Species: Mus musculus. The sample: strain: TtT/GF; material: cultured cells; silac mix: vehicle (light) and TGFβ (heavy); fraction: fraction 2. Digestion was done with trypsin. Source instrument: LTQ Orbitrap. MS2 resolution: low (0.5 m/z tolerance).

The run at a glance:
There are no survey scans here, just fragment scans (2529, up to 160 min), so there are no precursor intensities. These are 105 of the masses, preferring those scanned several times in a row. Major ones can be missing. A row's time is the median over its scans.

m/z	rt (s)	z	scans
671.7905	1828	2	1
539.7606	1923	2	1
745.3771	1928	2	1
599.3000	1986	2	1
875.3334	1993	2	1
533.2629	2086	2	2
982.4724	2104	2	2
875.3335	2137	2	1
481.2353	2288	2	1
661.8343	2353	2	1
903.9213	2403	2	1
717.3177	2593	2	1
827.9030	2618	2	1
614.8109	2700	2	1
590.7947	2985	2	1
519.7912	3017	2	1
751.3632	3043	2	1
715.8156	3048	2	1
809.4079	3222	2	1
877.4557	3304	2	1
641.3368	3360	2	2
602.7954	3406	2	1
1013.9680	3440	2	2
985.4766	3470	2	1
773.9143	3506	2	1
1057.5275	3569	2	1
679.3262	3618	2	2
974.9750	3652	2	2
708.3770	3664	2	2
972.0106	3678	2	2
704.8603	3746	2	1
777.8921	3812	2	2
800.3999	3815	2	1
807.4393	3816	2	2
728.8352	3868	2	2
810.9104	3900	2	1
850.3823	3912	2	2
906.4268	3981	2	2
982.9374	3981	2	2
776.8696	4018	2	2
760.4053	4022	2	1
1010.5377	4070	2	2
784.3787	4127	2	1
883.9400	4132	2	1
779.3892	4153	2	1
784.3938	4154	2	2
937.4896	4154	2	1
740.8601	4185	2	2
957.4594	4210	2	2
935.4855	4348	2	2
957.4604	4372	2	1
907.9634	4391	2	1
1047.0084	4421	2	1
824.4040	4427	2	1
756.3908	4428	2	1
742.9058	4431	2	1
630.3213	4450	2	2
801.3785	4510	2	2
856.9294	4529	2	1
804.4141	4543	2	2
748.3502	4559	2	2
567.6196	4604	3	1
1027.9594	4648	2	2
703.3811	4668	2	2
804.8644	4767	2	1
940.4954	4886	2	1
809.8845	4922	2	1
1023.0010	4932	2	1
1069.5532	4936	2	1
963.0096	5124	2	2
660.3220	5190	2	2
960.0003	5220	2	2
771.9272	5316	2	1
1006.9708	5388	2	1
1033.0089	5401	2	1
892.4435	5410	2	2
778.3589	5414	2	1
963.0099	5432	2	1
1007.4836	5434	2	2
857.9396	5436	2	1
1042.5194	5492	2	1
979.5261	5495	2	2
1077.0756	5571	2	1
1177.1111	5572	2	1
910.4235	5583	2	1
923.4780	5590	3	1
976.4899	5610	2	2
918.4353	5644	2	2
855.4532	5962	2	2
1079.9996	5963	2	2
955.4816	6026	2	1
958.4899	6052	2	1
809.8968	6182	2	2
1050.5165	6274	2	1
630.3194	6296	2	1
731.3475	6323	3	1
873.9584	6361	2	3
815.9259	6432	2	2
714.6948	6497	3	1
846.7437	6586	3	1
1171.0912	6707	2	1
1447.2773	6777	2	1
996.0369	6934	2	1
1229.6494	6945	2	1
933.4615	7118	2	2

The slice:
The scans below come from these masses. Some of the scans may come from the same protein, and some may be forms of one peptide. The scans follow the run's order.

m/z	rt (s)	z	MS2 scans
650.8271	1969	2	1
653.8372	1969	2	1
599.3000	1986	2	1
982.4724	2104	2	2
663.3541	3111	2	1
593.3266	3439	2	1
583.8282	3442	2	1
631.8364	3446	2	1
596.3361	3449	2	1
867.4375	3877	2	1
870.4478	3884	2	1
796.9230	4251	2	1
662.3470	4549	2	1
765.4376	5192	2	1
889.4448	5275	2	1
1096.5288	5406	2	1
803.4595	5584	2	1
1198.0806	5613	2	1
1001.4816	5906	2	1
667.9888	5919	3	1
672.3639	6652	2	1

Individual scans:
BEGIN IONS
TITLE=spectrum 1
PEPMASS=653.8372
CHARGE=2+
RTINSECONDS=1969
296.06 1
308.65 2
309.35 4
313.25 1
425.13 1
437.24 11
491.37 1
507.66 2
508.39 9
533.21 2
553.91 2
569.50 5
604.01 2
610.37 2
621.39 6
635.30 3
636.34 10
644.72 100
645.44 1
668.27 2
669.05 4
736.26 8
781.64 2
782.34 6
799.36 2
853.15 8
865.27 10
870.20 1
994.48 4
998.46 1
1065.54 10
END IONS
Peak assignments:
| m/z | ion |
|---|---|
| 309.35 | y2 |
| 437.24 | y3 |
| 508.39 | y4 |
| 621.39 | y5 |
| 644.72 | precursor-H2O^2+ |
| 736.26 | y6 |
| 782.34 | b7-NH3 |
| 799.36 | b7 |
| 853.15 | b8-NH3 |
| 865.27 | y7 |
| 994.48 | y8 |
| 998.46 | b9 |
| 1065.54 | y9 |
Proposed peptides:
1. QLAEEDLAQQR[Label:13C(6)] (99%)

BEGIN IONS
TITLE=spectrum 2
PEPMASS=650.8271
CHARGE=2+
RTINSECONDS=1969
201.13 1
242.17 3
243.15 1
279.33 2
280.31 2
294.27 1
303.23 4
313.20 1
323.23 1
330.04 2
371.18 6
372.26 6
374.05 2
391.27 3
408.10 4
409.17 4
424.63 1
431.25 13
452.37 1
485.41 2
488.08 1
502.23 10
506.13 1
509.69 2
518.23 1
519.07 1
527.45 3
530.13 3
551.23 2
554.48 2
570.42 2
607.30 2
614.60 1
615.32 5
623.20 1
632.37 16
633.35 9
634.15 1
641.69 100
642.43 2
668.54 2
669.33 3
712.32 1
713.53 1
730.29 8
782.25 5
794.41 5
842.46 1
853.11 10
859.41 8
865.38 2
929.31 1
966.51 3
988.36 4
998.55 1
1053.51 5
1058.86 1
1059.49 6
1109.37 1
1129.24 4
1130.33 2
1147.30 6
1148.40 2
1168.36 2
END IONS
Against scan 1, the neutral mass is about 6.02 Da lighter. Moved by the same mass: that scan's y2 to 303.23, y3 to 431.25, y4 to 502.23, y5 to 615.32, y6 to 730.29.
Peak assignments:
| m/z | ion |
|---|---|
| 242.17 | b2 |
| 303.23 | y2 |
| 431.25 | y3 |
| 502.23 | y4 |
| 615.32 | y5 |
| 641.69 | precursor-H2O^2+ |
| 669.33 | b6-NH3 |
| 730.29 | y6 |
| 782.25 | b7-NH3 |
| 859.41 | y7 |
| 988.36 | y8 |
| 1059.49 | y9 |
Proposed peptides:
1. QLAEEDLAQQR (99%)

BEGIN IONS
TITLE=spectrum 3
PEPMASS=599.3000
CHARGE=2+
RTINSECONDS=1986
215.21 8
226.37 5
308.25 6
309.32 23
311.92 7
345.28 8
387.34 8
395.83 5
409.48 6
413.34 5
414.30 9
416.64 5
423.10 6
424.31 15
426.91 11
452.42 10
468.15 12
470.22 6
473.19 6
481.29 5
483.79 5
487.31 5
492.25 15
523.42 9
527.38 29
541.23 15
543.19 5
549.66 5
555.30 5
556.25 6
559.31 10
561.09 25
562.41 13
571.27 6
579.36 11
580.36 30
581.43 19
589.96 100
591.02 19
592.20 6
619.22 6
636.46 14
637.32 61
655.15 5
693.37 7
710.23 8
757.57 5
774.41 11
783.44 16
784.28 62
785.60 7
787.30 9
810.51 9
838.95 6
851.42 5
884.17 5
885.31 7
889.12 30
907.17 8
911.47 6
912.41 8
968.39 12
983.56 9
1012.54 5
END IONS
Peak assignments:
| m/z | ion |
|---|---|
| 215.21 | b2 |
| 309.32 | y2 |
| 414.30 | b4 |
| 424.31 | y3 |
| 492.25 | y9^2+ |
| 523.42 | y4 |
| 543.19 | b5-H2O |
| 562.41 | y5-H2O |
| 580.36 | y5 |
| 589.96 | precursor-H2O^2+ |
| 619.22 | y6-H2O |
| 637.32 | y6 |
| 774.41 | b8 |
| 784.28 | y7 |
| 912.41 | y8 |
| 983.56 | y9 |
Proposed peptides:
1. VDAQFGGVDQR[Label:13C(6)] (99%)

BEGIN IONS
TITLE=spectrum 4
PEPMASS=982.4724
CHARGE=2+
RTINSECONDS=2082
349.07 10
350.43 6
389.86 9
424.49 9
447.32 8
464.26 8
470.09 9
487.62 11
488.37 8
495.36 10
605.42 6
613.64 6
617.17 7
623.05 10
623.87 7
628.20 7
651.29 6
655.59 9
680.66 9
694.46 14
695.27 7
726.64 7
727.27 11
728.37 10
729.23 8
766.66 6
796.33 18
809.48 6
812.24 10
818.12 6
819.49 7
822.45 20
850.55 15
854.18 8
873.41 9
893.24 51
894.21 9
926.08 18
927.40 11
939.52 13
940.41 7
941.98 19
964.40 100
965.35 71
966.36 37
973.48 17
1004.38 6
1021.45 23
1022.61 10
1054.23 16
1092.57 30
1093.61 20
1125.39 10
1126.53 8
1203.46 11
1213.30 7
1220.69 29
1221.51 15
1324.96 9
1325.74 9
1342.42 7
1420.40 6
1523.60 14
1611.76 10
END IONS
Peak assignments:
| m/z | ion |
|---|---|
| 424.49 | y4 |
| 447.32 | y9^2+ |
| 495.36 | y5 |
| 605.42 | y6-H2O |
| 694.46 | y7 |
| 695.27 | y7 M+1 |
| 727.27 | b7-NH3 |
| 822.45 | y8 |
| 854.18 | b8-H2O |
| 893.24 | y9 |
| 894.21 | y9 M+1 |
| 973.48 | precursor-H2O^2+ |
| 1004.38 | y10-NH3 |
| 1021.45 | y10 |
| 1022.61 | y10 M+1 |
| 1092.57 | y11 |
| 1093.61 | y11 M+1 |
| 1125.39 | b11-NH3 |
| 1126.53 | b11-NH3 M+1 |
| 1220.69 | y12 |
| 1221.51 | y12 M+1 |
| 1523.60 | b15-NH3 |
| 1611.76 | b16 |
Proposed peptides:
1. QSAEEQAQAQAQAQAAAEK[Label:13C(6)] (99%)

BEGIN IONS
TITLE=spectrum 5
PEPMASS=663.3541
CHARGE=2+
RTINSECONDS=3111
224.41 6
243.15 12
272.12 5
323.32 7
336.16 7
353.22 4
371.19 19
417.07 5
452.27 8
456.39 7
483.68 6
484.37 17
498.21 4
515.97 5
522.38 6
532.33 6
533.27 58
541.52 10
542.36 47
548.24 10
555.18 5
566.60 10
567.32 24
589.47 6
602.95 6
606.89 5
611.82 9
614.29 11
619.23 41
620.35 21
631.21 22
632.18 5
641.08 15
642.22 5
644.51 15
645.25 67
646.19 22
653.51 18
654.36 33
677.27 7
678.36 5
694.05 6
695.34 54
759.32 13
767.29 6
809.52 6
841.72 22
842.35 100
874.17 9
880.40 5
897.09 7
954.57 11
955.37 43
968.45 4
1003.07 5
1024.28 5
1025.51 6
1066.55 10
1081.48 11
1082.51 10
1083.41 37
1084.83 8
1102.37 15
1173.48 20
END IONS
Peak assignments:
| m/z | ion |
|---|---|
| 243.15 | b2 |
| 323.32 | y3 |
| 353.22 | b3-H2O |
| 371.19 | b3 |
| 452.27 | y4 |
| 456.39 | a4 |
| 484.37 | b4 |
| 533.27 | y9-H2O^2+ |
| 542.36 | y9^2+ |
| 567.32 | y5 |
| 606.89 | y10^2+ |
| 614.29 | b5-NH3 |
| 631.21 | b5 |
| 632.18 | b5 M+1 |
| 654.36 | precursor-H2O^2+ |
| 677.27 | y6-H2O |
| 695.34 | y6 |
| 759.32 | b6 |
| 842.35 | y7 |
| 874.17 | b7 |
| 955.37 | y8 |
| 1066.55 | y9-NH3 |
| 1083.41 | y9 |
| 1102.37 | b9 |
| 1173.48 | b10 |
Proposed peptides:
1. LEQLFQDEVAK[Label:13C(6)] (99%)

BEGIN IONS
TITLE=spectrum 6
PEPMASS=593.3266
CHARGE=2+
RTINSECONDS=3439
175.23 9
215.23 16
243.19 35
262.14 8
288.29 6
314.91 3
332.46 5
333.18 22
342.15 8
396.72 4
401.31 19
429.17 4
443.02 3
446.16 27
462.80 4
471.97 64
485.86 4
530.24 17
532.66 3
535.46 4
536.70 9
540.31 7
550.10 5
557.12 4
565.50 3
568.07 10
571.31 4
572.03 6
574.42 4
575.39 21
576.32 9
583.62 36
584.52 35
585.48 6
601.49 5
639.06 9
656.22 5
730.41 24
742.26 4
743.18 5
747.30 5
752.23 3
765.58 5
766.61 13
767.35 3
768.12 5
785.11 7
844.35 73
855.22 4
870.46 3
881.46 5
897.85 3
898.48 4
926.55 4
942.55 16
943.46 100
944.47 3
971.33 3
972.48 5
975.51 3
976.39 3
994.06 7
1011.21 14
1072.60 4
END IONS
Peak assignments:
| m/z | ion |
|---|---|
| 175.23 | y1 |
| 215.23 | a2 |
| 243.19 | b2 |
| 288.29 | y2 |
| 342.15 | b3 |
| 401.31 | y3 |
| 471.97 | y8^2+ |
| 530.24 | y4 |
| 536.70 | y9^2+ |
| 568.07 | b5-NH3 |
| 639.06 | b6-NH3 |
| 656.22 | b6 |
| 730.41 | y6 |
| 767.35 | b7-H2O |
| 844.35 | y7 |
| 881.46 | b8-NH3 |
| 898.48 | b8 |
| 943.46 | y8 |
| 944.47 | y8 M+1 |
| 1072.60 | y9 |
Proposed peptides:
1. LEVNEAELLR (99%)

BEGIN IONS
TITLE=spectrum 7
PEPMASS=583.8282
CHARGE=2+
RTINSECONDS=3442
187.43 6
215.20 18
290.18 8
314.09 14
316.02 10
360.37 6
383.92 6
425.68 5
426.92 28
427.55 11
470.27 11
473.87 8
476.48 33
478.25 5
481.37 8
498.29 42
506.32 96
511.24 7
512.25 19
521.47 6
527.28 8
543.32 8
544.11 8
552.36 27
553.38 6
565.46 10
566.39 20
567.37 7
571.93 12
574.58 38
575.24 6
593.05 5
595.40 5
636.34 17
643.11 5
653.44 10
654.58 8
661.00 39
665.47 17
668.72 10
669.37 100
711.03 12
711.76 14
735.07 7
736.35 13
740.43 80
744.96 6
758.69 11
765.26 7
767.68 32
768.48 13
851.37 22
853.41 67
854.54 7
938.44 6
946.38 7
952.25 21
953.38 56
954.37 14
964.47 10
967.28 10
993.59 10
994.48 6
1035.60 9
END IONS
Peak assignments:
| m/z | ion |
|---|---|
| 215.20 | b2 |
| 314.09 | b3 |
| 427.55 | y7^2+ or b4 |
| 470.27 | a5 |
| 498.29 | b5 |
| 506.32 | y4 |
| 574.58 | precursor-H2O^2+ |
| 669.37 | y5 |
| 740.43 | y6 |
| 853.41 | y7 |
| 854.54 | y7 M+1 |
Proposed peptides:
1. DVVLAYPEVR[Label:13C(6)] (99%)

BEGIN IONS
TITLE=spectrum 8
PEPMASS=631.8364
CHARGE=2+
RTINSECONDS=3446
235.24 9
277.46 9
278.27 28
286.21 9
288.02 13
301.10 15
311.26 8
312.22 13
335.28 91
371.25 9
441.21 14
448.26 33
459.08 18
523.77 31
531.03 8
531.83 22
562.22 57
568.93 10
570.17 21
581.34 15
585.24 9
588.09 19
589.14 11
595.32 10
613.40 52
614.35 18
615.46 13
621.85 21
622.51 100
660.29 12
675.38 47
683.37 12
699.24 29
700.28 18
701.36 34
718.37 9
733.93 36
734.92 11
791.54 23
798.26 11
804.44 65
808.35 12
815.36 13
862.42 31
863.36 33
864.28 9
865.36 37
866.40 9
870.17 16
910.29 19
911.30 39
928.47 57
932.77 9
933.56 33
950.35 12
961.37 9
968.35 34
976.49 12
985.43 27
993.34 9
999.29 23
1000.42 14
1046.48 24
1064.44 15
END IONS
Peak assignments:
| m/z | ion |
|---|---|
| 278.27 | y2 |
| 312.22 | b3-H2O |
| 335.28 | y3 |
| 441.21 | b4-H2O |
| 448.26 | y4 |
| 459.08 | b4 |
| 523.77 | y9^2+ |
| 562.22 | y5 |
| 570.17 | b5-H2O |
| 581.34 | y10^2+ |
| 588.09 | b5 |
| 622.51 | precursor-H2O^2+ |
| 675.38 | y6 |
| 683.37 | b6-H2O |
| 701.36 | b6 |
| 798.26 | b7-NH3 |
| 804.44 | y7 |
| 815.36 | b7 |
| 928.47 | b8 |
| 933.56 | y8 |
| 985.43 | b9 |
| 1046.48 | y9 |
| 1064.44 | b10-H2O |
Proposed peptides:
1. TDLEELNLGPR[Label:13C(6)] (99%)

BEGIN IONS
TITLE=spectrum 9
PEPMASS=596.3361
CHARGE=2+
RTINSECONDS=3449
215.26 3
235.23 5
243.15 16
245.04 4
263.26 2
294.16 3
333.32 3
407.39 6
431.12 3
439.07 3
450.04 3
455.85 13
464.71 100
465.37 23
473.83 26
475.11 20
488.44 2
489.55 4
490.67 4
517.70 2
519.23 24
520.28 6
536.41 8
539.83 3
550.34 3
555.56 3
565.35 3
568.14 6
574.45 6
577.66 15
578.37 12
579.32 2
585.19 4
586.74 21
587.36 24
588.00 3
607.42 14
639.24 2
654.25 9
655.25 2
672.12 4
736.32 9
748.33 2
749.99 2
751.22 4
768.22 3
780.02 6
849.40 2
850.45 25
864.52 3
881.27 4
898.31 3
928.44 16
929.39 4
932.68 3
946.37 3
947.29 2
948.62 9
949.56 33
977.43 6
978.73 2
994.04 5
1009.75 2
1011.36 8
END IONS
Relative to scan 6, this peptide measures about 6.02 Da heavier. The peaks in common include scan 6's b2. Moved by the same mass: that scan's y2 to 294.16, y3 to 407.39, y4 to 536.41, y6 to 736.32, y7 to 850.45.
Peak assignments:
| m/z | ion |
|---|---|
| 243.15 | b2 |
| 294.16 | y2 |
| 407.39 | y3 |
| 536.41 | y4 |
| 539.83 | y9^2+ |
| 587.36 | precursor-H2O^2+ |
| 607.42 | y5 |
| 639.24 | b6-NH3 |
| 736.32 | y6 |
| 850.45 | y7 |
| 949.56 | y8 |
Proposed peptides:
1. LEVNEAELLR[Label:13C(6)] (99%)

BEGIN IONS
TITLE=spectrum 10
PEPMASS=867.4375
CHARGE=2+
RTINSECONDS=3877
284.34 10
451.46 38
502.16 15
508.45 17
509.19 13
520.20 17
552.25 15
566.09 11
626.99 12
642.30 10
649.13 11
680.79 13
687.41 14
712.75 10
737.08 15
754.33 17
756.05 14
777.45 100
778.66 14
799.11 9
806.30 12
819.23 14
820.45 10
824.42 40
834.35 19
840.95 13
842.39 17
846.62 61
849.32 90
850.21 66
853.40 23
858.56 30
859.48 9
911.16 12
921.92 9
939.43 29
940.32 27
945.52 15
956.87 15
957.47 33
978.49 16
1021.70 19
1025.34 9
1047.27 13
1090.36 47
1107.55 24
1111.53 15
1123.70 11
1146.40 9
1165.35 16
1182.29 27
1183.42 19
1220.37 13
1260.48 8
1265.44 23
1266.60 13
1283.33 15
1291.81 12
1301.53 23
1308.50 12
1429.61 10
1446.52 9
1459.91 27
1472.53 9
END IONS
Peak assignments:
| m/z | ion |
|---|---|
| 451.46 | y3 |
| 552.25 | y4 |
| 777.45 | y7 |
| 853.40 | b8-NH3 |
| 858.56 | precursor-H2O^2+ |
| 939.43 | b9-H2O |
| 957.47 | b9 |
| 978.49 | y9 |
| 1107.55 | y10 |
| 1111.53 | b11 |
| 1291.81 | y12 |
| 1429.61 | b14-NH3 |
Proposed peptides:
1. VDVEALENSPGATYIR (99%)

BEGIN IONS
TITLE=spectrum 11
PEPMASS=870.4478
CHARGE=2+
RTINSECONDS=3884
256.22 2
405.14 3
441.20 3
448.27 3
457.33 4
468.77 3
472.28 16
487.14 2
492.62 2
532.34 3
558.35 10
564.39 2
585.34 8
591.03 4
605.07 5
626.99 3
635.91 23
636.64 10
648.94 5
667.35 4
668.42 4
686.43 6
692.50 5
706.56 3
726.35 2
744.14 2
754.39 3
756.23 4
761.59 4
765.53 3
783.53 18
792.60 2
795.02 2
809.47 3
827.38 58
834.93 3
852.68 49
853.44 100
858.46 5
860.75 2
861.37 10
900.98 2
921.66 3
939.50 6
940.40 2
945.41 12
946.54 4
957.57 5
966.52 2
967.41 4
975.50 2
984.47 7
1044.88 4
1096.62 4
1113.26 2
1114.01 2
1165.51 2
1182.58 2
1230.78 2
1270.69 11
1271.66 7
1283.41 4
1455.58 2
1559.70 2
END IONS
Against scan 10, this peptide measures about 6.02 Da heavier. Recurring here: scan 10's b9. Shifted by that mass: that scan's y3 to 457.33, y4 to 558.35, y7 to 783.53, y9 to 984.47.
Peak assignments:
| m/z | ion |
|---|---|
| 457.33 | y3 |
| 558.35 | y4 |
| 668.42 | y6-H2O |
| 686.43 | y6 |
| 765.53 | y7-H2O |
| 783.53 | y7 |
| 853.44 | b8-NH3 or y8-NH3 |
| 861.37 | precursor-H2O^2+ |
| 939.50 | b9-H2O |
| 957.57 | b9 |
| 966.52 | y9-H2O |
| 984.47 | y9 |
| 1096.62 | y10-NH3 |
| 1165.51 | b12-NH3 |
| 1182.58 | b12 |
| 1559.70 | b15 |
Proposed peptides:
1. VDVEALENSPGATYIR[Label:13C(6)] (99%)

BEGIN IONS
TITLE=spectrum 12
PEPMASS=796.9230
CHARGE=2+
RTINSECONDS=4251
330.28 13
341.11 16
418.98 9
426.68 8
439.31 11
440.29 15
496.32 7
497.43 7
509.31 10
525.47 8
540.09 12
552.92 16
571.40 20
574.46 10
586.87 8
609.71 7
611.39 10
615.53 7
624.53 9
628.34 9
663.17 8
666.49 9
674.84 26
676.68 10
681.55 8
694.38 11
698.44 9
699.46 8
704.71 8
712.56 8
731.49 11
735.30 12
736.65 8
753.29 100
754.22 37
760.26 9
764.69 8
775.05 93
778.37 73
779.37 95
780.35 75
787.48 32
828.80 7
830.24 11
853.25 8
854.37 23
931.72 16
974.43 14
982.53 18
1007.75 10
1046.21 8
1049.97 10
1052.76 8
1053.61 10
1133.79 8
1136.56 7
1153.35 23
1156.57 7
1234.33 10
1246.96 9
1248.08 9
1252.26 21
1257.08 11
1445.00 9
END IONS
Peak assignments:
| m/z | ion |
|---|---|
| 341.11 | y2 |
| 440.29 | y3 |
| 540.09 | b5 |
| 611.39 | b6 |
| 787.48 | precursor-H2O^2+ |
| 854.37 | y7 or b8 |
| 982.53 | y8 |
| 1053.61 | y9 |
| 1136.56 | b11-NH3 |
| 1153.35 | b11 |
Proposed peptides:
1. VVDLLAQDADIVC[Carbamidomethyl]R[Label:13C(6)] (65%)

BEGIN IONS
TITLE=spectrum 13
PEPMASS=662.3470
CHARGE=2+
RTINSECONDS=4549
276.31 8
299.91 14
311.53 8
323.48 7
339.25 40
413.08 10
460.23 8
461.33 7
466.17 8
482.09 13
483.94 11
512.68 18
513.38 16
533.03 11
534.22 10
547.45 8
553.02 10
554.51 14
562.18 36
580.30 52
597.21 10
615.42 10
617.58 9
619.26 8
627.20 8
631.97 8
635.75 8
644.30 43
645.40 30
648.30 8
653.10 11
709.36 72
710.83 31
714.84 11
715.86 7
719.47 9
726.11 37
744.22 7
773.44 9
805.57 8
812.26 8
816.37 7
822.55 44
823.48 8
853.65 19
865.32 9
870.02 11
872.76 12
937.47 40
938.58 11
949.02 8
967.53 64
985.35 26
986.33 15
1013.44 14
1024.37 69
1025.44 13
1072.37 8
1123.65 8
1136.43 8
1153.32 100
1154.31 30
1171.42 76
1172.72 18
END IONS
Peak assignments:
| m/z | ion |
|---|---|
| 299.91 | b3 |
| 339.25 | y2 |
| 460.23 | y7-H2O^2+ |
| 512.68 | y8^2+ |
| 562.18 | y9^2+ or y4-H2O |
| 580.30 | y4 |
| 597.21 | b6-H2O |
| 615.42 | b6 |
| 653.10 | precursor-H2O^2+ |
| 709.36 | y5 |
| 744.22 | b7 |
| 822.55 | y6 |
| 823.48 | y6 M+1 |
| 937.47 | y7 |
| 938.58 | y7 M+1 |
| 985.35 | b9 |
| 986.33 | b9 M+1 |
| 1024.37 | y8 |
| 1025.44 | y8 M+1 |
| 1123.65 | y9 |
| 1171.42 | b10 |
Proposed peptides:
1. EAVSDLEQLWK[Label:13C(6)] (99%)

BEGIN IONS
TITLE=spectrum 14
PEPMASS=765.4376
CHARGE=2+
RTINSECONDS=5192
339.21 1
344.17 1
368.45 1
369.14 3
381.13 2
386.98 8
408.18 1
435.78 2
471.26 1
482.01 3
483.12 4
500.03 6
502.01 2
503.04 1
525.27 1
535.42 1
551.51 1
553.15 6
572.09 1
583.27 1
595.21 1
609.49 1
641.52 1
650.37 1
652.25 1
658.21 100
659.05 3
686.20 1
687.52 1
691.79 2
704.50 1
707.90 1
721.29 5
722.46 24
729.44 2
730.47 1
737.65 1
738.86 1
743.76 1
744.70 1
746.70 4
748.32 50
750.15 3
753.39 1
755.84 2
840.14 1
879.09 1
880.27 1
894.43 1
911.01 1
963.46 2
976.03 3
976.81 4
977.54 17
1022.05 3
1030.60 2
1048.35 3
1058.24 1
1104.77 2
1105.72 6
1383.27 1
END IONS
Peak assignments:
| m/z | ion |
|---|---|
| 482.01 | b5 |
| 553.15 | b6 |
| 658.21 | y12^2+ |
| 977.54 | y8 |
| 1030.60 | y9-H2O |
| 1048.35 | y9 |
| 1105.72 | y10 |
Proposed peptides:
1. DVPLGAPLC[Carbamidomethyl]IIVEK[Label:13C(6)] (99%)

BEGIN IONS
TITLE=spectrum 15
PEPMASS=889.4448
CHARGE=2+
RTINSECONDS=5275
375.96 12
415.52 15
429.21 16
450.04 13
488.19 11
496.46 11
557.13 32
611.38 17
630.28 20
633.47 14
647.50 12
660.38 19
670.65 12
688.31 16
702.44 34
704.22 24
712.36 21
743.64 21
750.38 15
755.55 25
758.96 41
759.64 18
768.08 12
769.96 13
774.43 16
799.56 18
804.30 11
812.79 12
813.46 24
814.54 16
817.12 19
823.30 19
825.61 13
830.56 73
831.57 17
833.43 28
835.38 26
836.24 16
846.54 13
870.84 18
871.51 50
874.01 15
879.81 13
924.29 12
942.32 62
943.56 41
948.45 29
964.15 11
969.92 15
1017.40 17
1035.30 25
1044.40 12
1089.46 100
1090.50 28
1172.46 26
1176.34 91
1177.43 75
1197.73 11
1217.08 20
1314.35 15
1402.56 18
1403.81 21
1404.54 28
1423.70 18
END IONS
Peak assignments:
| m/z | ion |
|---|---|
| 630.28 | y5 |
| 743.64 | y6 |
| 813.46 | y7-NH3 |
| 814.54 | y7-NH3 M+1 |
| 830.56 | y7 |
| 831.57 | y7 M+1 |
| 835.38 | b7 |
| 836.24 | b7 M+1 |
| 943.56 | y8 |
| 948.45 | b8 |
| 1017.40 | b9-H2O |
| 1035.30 | b9 |
| 1402.56 | y12 |
| 1423.70 | b12 |
Proposed peptides:
1. DPYTEQTISLFQAMK[Label:13C(6)] (99%)

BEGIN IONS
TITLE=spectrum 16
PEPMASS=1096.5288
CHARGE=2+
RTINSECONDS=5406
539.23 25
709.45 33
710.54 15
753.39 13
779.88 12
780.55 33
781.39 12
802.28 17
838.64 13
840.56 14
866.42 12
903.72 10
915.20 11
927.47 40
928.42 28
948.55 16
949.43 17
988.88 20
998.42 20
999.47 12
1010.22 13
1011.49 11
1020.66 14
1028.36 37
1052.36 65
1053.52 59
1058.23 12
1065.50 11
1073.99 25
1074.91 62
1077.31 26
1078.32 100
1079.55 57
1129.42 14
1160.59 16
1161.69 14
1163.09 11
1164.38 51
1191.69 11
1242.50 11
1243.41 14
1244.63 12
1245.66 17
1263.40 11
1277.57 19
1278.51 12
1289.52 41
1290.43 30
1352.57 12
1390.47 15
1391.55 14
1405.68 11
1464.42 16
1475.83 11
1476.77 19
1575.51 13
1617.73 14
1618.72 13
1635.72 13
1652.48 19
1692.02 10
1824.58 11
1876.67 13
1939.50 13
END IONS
Peak assignments:
| m/z | ion |
|---|---|
| 802.28 | y6 |
| 915.20 | b8 |
| 949.43 | y7 |
| 1011.49 | b9-NH3 |
| 1028.36 | b9 |
| 1077.31 | y8 |
| 1164.38 | y9 |
| 1243.41 | b11 |
| 1277.57 | y10 |
| 1278.51 | y10 M+1 |
| 1390.47 | b12 |
| 1391.55 | b12 M+1 |
| 1405.68 | y11 |
| 1476.77 | y12 |
| 1575.51 | y13 |
| 1617.73 | b14-NH3 |
| 1618.72 | b14-NH3 M+1 |
| 1876.67 | b16 |
Proposed peptides:
1. EVMQEVAQLSQFDEELYK[Label:13C(6)] (99%)

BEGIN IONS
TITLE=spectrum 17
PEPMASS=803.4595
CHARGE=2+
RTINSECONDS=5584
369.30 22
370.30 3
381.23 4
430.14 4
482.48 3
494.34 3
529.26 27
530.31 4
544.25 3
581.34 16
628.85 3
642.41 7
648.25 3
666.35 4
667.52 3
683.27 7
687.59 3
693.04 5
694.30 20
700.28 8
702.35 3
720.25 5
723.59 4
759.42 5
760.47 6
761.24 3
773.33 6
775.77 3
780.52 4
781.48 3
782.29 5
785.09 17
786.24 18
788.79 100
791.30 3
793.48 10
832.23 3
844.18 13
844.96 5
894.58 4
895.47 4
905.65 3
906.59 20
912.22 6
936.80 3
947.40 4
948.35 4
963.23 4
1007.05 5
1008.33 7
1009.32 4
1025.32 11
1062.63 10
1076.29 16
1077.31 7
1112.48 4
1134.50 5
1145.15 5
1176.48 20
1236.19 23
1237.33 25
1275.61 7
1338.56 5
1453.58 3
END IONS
Peak assignments:
| m/z | ion |
|---|---|
| 381.23 | y3 |
| 430.14 | b4 |
| 544.25 | b5 |
| 581.34 | y5 |
| 683.27 | b7-NH3 |
| 694.30 | y6 |
| 700.28 | b7 |
| 702.35 | y13^2+ |
| 793.48 | y7 |
| 895.47 | b9-NH3 |
| 906.59 | y8 |
| 1008.33 | b10-NH3 |
| 1009.32 | b10-NH3 M+1 |
| 1025.32 | b10 |
| 1062.63 | y10 |
| 1112.48 | b11 |
| 1176.48 | y11 |
| 1275.61 | y12 |
| 1338.56 | b13 |
| 1453.58 | b14 |
Proposed peptides:
1. SDQVNGVLVLSLLDK[Label:13C(6)] (99%)

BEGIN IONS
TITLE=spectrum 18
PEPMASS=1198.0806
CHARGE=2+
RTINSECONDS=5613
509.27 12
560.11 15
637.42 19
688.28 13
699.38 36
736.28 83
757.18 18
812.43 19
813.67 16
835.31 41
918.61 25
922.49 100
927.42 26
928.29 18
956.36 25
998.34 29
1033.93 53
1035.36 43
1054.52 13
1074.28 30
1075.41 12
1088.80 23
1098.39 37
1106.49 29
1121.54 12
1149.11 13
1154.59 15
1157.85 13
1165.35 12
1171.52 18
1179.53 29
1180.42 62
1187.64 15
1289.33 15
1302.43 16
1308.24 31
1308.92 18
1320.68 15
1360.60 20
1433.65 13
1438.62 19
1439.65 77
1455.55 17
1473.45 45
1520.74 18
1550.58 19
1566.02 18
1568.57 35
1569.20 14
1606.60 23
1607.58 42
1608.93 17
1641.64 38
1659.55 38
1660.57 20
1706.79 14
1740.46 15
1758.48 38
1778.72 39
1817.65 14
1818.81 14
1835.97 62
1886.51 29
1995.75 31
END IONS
Peak assignments:
| m/z | ion |
|---|---|
| 509.27 | y4 |
| 560.11 | b5 |
| 637.42 | y5 |
| 736.28 | y6 |
| 835.31 | y7 |
| 918.61 | y17^2+ |
| 922.49 | y8 |
| 956.36 | b9 |
| 998.34 | y18^2+ |
| 1033.93 | y19^2+ |
| 1035.36 | y9 |
| 1098.39 | y20^2+ |
| 1106.49 | y10 |
| 1289.33 | b12 |
| 1308.24 | y12 |
| 1360.60 | b13 |
| 1439.65 | y13 |
| 1455.55 | b14-H2O |
| 1473.45 | b14 |
| 1550.58 | y14-H2O |
| 1568.57 | y14 |
| 1641.64 | b16-H2O |
| 1659.55 | b16 |
| 1660.57 | b16 M+1 |
| 1758.48 | b17 |
| 1778.72 | y16 |
| 1835.97 | y17 |
| 1886.51 | b18 |
| 1995.75 | y18 |
Proposed peptides:
1. AQEAC[Carbamidomethyl]GPLEMDSALSVVQNLEK[Label:13C(6)] (99%)

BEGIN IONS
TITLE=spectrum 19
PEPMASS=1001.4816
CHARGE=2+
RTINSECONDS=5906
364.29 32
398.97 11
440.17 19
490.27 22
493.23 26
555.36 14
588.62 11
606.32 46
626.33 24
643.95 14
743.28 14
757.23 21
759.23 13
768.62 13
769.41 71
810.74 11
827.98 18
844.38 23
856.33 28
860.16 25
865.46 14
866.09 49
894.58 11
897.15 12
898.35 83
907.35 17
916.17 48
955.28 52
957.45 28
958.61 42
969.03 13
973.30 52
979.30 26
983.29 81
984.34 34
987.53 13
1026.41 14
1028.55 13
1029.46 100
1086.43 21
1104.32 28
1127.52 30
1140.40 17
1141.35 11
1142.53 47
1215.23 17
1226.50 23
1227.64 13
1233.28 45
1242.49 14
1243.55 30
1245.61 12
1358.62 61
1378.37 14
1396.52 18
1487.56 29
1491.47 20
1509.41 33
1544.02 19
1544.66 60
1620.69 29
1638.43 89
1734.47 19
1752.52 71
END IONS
Peak assignments:
| m/z | ion |
|---|---|
| 364.29 | y3 |
| 440.17 | b4-H2O |
| 493.23 | y4 |
| 606.32 | y5 |
| 626.33 | b6-H2O |
| 759.23 | b7 |
| 769.41 | y6 |
| 860.16 | b8 |
| 866.09 | y14^2+ |
| 898.35 | y7 |
| 916.17 | y15^2+ |
| 955.28 | b9-H2O |
| 973.30 | b9 |
| 1029.46 | y8 |
| 1086.43 | b10-H2O |
| 1104.32 | b10 |
| 1142.53 | y9 |
| 1226.50 | y10-NH3 |
| 1227.64 | y10-NH3 M+1 |
| 1233.28 | b11 |
| 1243.55 | y10 |
| 1358.62 | y11 |
| 1378.37 | b12-H2O |
| 1396.52 | b12 |
| 1487.56 | y12 |
| 1491.47 | b13-H2O |
| 1509.41 | b13 |
| 1544.66 | y13 |
| 1620.69 | b14-H2O |
| 1638.43 | b14 |
| 1752.52 | b15 |
Proposed peptides:
1. GITWGEDTLMEYLENPK[Label:13C(6)] (99%)

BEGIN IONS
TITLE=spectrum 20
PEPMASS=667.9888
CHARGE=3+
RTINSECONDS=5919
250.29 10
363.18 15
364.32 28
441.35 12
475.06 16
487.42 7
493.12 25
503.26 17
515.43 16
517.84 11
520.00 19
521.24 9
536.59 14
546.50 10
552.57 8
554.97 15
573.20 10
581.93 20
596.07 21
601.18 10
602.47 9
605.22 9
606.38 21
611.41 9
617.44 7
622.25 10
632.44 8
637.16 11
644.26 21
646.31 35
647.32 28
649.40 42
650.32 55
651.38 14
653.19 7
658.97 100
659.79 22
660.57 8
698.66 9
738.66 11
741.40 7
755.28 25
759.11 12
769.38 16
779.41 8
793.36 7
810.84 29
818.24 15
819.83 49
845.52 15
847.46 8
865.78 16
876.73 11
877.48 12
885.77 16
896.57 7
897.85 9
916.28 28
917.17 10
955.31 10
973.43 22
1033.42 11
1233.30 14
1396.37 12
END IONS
Same neutral mass as scan 19, at another charge and at about the same time. Recurring here: scan 19's b7, b9, y3, y4, y5, y6 and y14^2+.
Peak assignments:
| m/z | ion |
|---|---|
| 250.29 | y2 |
| 364.32 | y3 |
| 487.42 | b9^2+ |
| 493.12 | y4 |
| 515.43 | y8^2+ |
| 606.38 | y5 |
| 617.44 | b11^2+ |
| 622.25 | y10^2+ |
| 644.26 | b6 |
| 698.66 | b12^2+ |
| 741.40 | b7-H2O |
| 755.28 | b13^2+ |
| 759.11 | b7 |
| 769.38 | y6 |
| 810.84 | b14-H2O^2+ |
| 819.83 | b14^2+ |
| 865.78 | y14^2+ |
| 876.73 | b15^2+ |
| 916.28 | y15^2+ or b16-H2O^2+ |
| 973.43 | b9 |
Proposed peptides:
1. GITWGEDTLMEYLENPK[Label:13C(6)] (99%)

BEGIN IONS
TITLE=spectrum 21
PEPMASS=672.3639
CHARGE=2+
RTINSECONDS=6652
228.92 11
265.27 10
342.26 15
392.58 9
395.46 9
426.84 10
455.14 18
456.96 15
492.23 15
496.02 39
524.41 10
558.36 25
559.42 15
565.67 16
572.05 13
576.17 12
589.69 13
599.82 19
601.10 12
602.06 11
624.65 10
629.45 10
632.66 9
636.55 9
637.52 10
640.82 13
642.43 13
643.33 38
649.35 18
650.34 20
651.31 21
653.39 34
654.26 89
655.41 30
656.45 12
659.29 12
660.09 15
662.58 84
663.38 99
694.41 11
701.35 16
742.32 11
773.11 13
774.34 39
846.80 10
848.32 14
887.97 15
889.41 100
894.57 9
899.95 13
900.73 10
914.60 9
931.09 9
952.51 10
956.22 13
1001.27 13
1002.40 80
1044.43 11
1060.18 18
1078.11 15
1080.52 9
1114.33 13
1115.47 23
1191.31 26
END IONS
Peak assignments:
| m/z | ion |
|---|---|
| 228.92 | b2 |
| 342.26 | b3 |
| 455.14 | b4 |
| 496.02 | y4 |
| 558.36 | y9^2+ |
| 643.33 | y5 |
| 663.38 | precursor-H2O^2+ |
| 701.35 | b6 |
| 774.34 | y6 |
| 848.32 | b7 |
| 889.41 | y7 |
| 1002.40 | y8 |
| 1115.47 | y9 |
| 1191.31 | b10 |
Proposed peptides:
1. LDILDMFTEIK[Label:13C(6)] (99%)

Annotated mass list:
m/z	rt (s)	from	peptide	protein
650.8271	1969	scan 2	QLAEEDLAQQR	Plec
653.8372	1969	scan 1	QLAEEDLAQQR[Label:13C(6)]	Plec
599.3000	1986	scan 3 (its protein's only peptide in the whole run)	VDAQFGGVDQR[Label:13C(6)]	Yars1 (rests on one peptide)
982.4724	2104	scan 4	QSAEEQAQAQAQAQAAAEK[Label:13C(6)]	Plec
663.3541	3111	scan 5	LEQLFQDEVAK[Label:13C(6)]	Plec
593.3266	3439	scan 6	LEVNEAELLR	Cavin1
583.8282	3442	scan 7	DVVLAYPEVR[Label:13C(6)]	Dhx9
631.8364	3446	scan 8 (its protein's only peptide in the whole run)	TDLEELNLGPR[Label:13C(6)]	Arfip1 (rests on one peptide)
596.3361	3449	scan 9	LEVNEAELLR[Label:13C(6)]	Cavin1
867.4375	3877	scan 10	VDVEALENSPGATYIR	Srp72
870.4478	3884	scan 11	VDVEALENSPGATYIR[Label:13C(6)]	Srp72
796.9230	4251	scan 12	VVDLLAQDADIVC[Carbamidomethyl]R[Label:13C(6)] (uncertain)	Adss2, if the peptide is right
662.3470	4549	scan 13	EAVSDLEQLWK[Label:13C(6)]	Srp72
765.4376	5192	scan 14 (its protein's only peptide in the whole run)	DVPLGAPLC[Carbamidomethyl]IIVEK[Label:13C(6)]	Dlat (rests on one peptide)
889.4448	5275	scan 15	DPYTEQTISLFQAMK[Label:13C(6)]	Plec
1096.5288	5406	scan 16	EVMQEVAQLSQFDEELYK[Label:13C(6)]	Sars1
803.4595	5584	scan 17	SDQVNGVLVLSLLDK[Label:13C(6)]	Cavin1
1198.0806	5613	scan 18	AQEAC[Carbamidomethyl]GPLEMDSALSVVQNLEK[Label:13C(6)]	Tln1
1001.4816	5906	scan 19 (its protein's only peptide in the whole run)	GITWGEDTLMEYLENPK[Label:13C(6)]	Cycs (rests on one peptide)
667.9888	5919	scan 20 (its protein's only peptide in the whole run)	GITWGEDTLMEYLENPK[Label:13C(6)]	Cycs (rests on one peptide)
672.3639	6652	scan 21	LDILDMFTEIK[Label:13C(6)]	Adss2

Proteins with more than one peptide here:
- Scans 1, 2, 4, 5 and 15: 4 peptides of Plectin (Plec, Q9QXS1). These scans cover residues 2264-2282, 2440-2450, 2661-2671 and 3917-3931 of its 4691 residues.
- Scans 6, 9 and 17: 2 peptides of Caveolae-associated protein 1 (Cavin1, O54724). These scans cover residues 48-62 and 140-149 of its 392 residues.
- Scans 10, 11 and 13: 2 peptides of Signal recognition particle subunit SRP72 (Srp72, F8VQC1). These scans cover residues 465-475 and 516-531 of its 671 residues.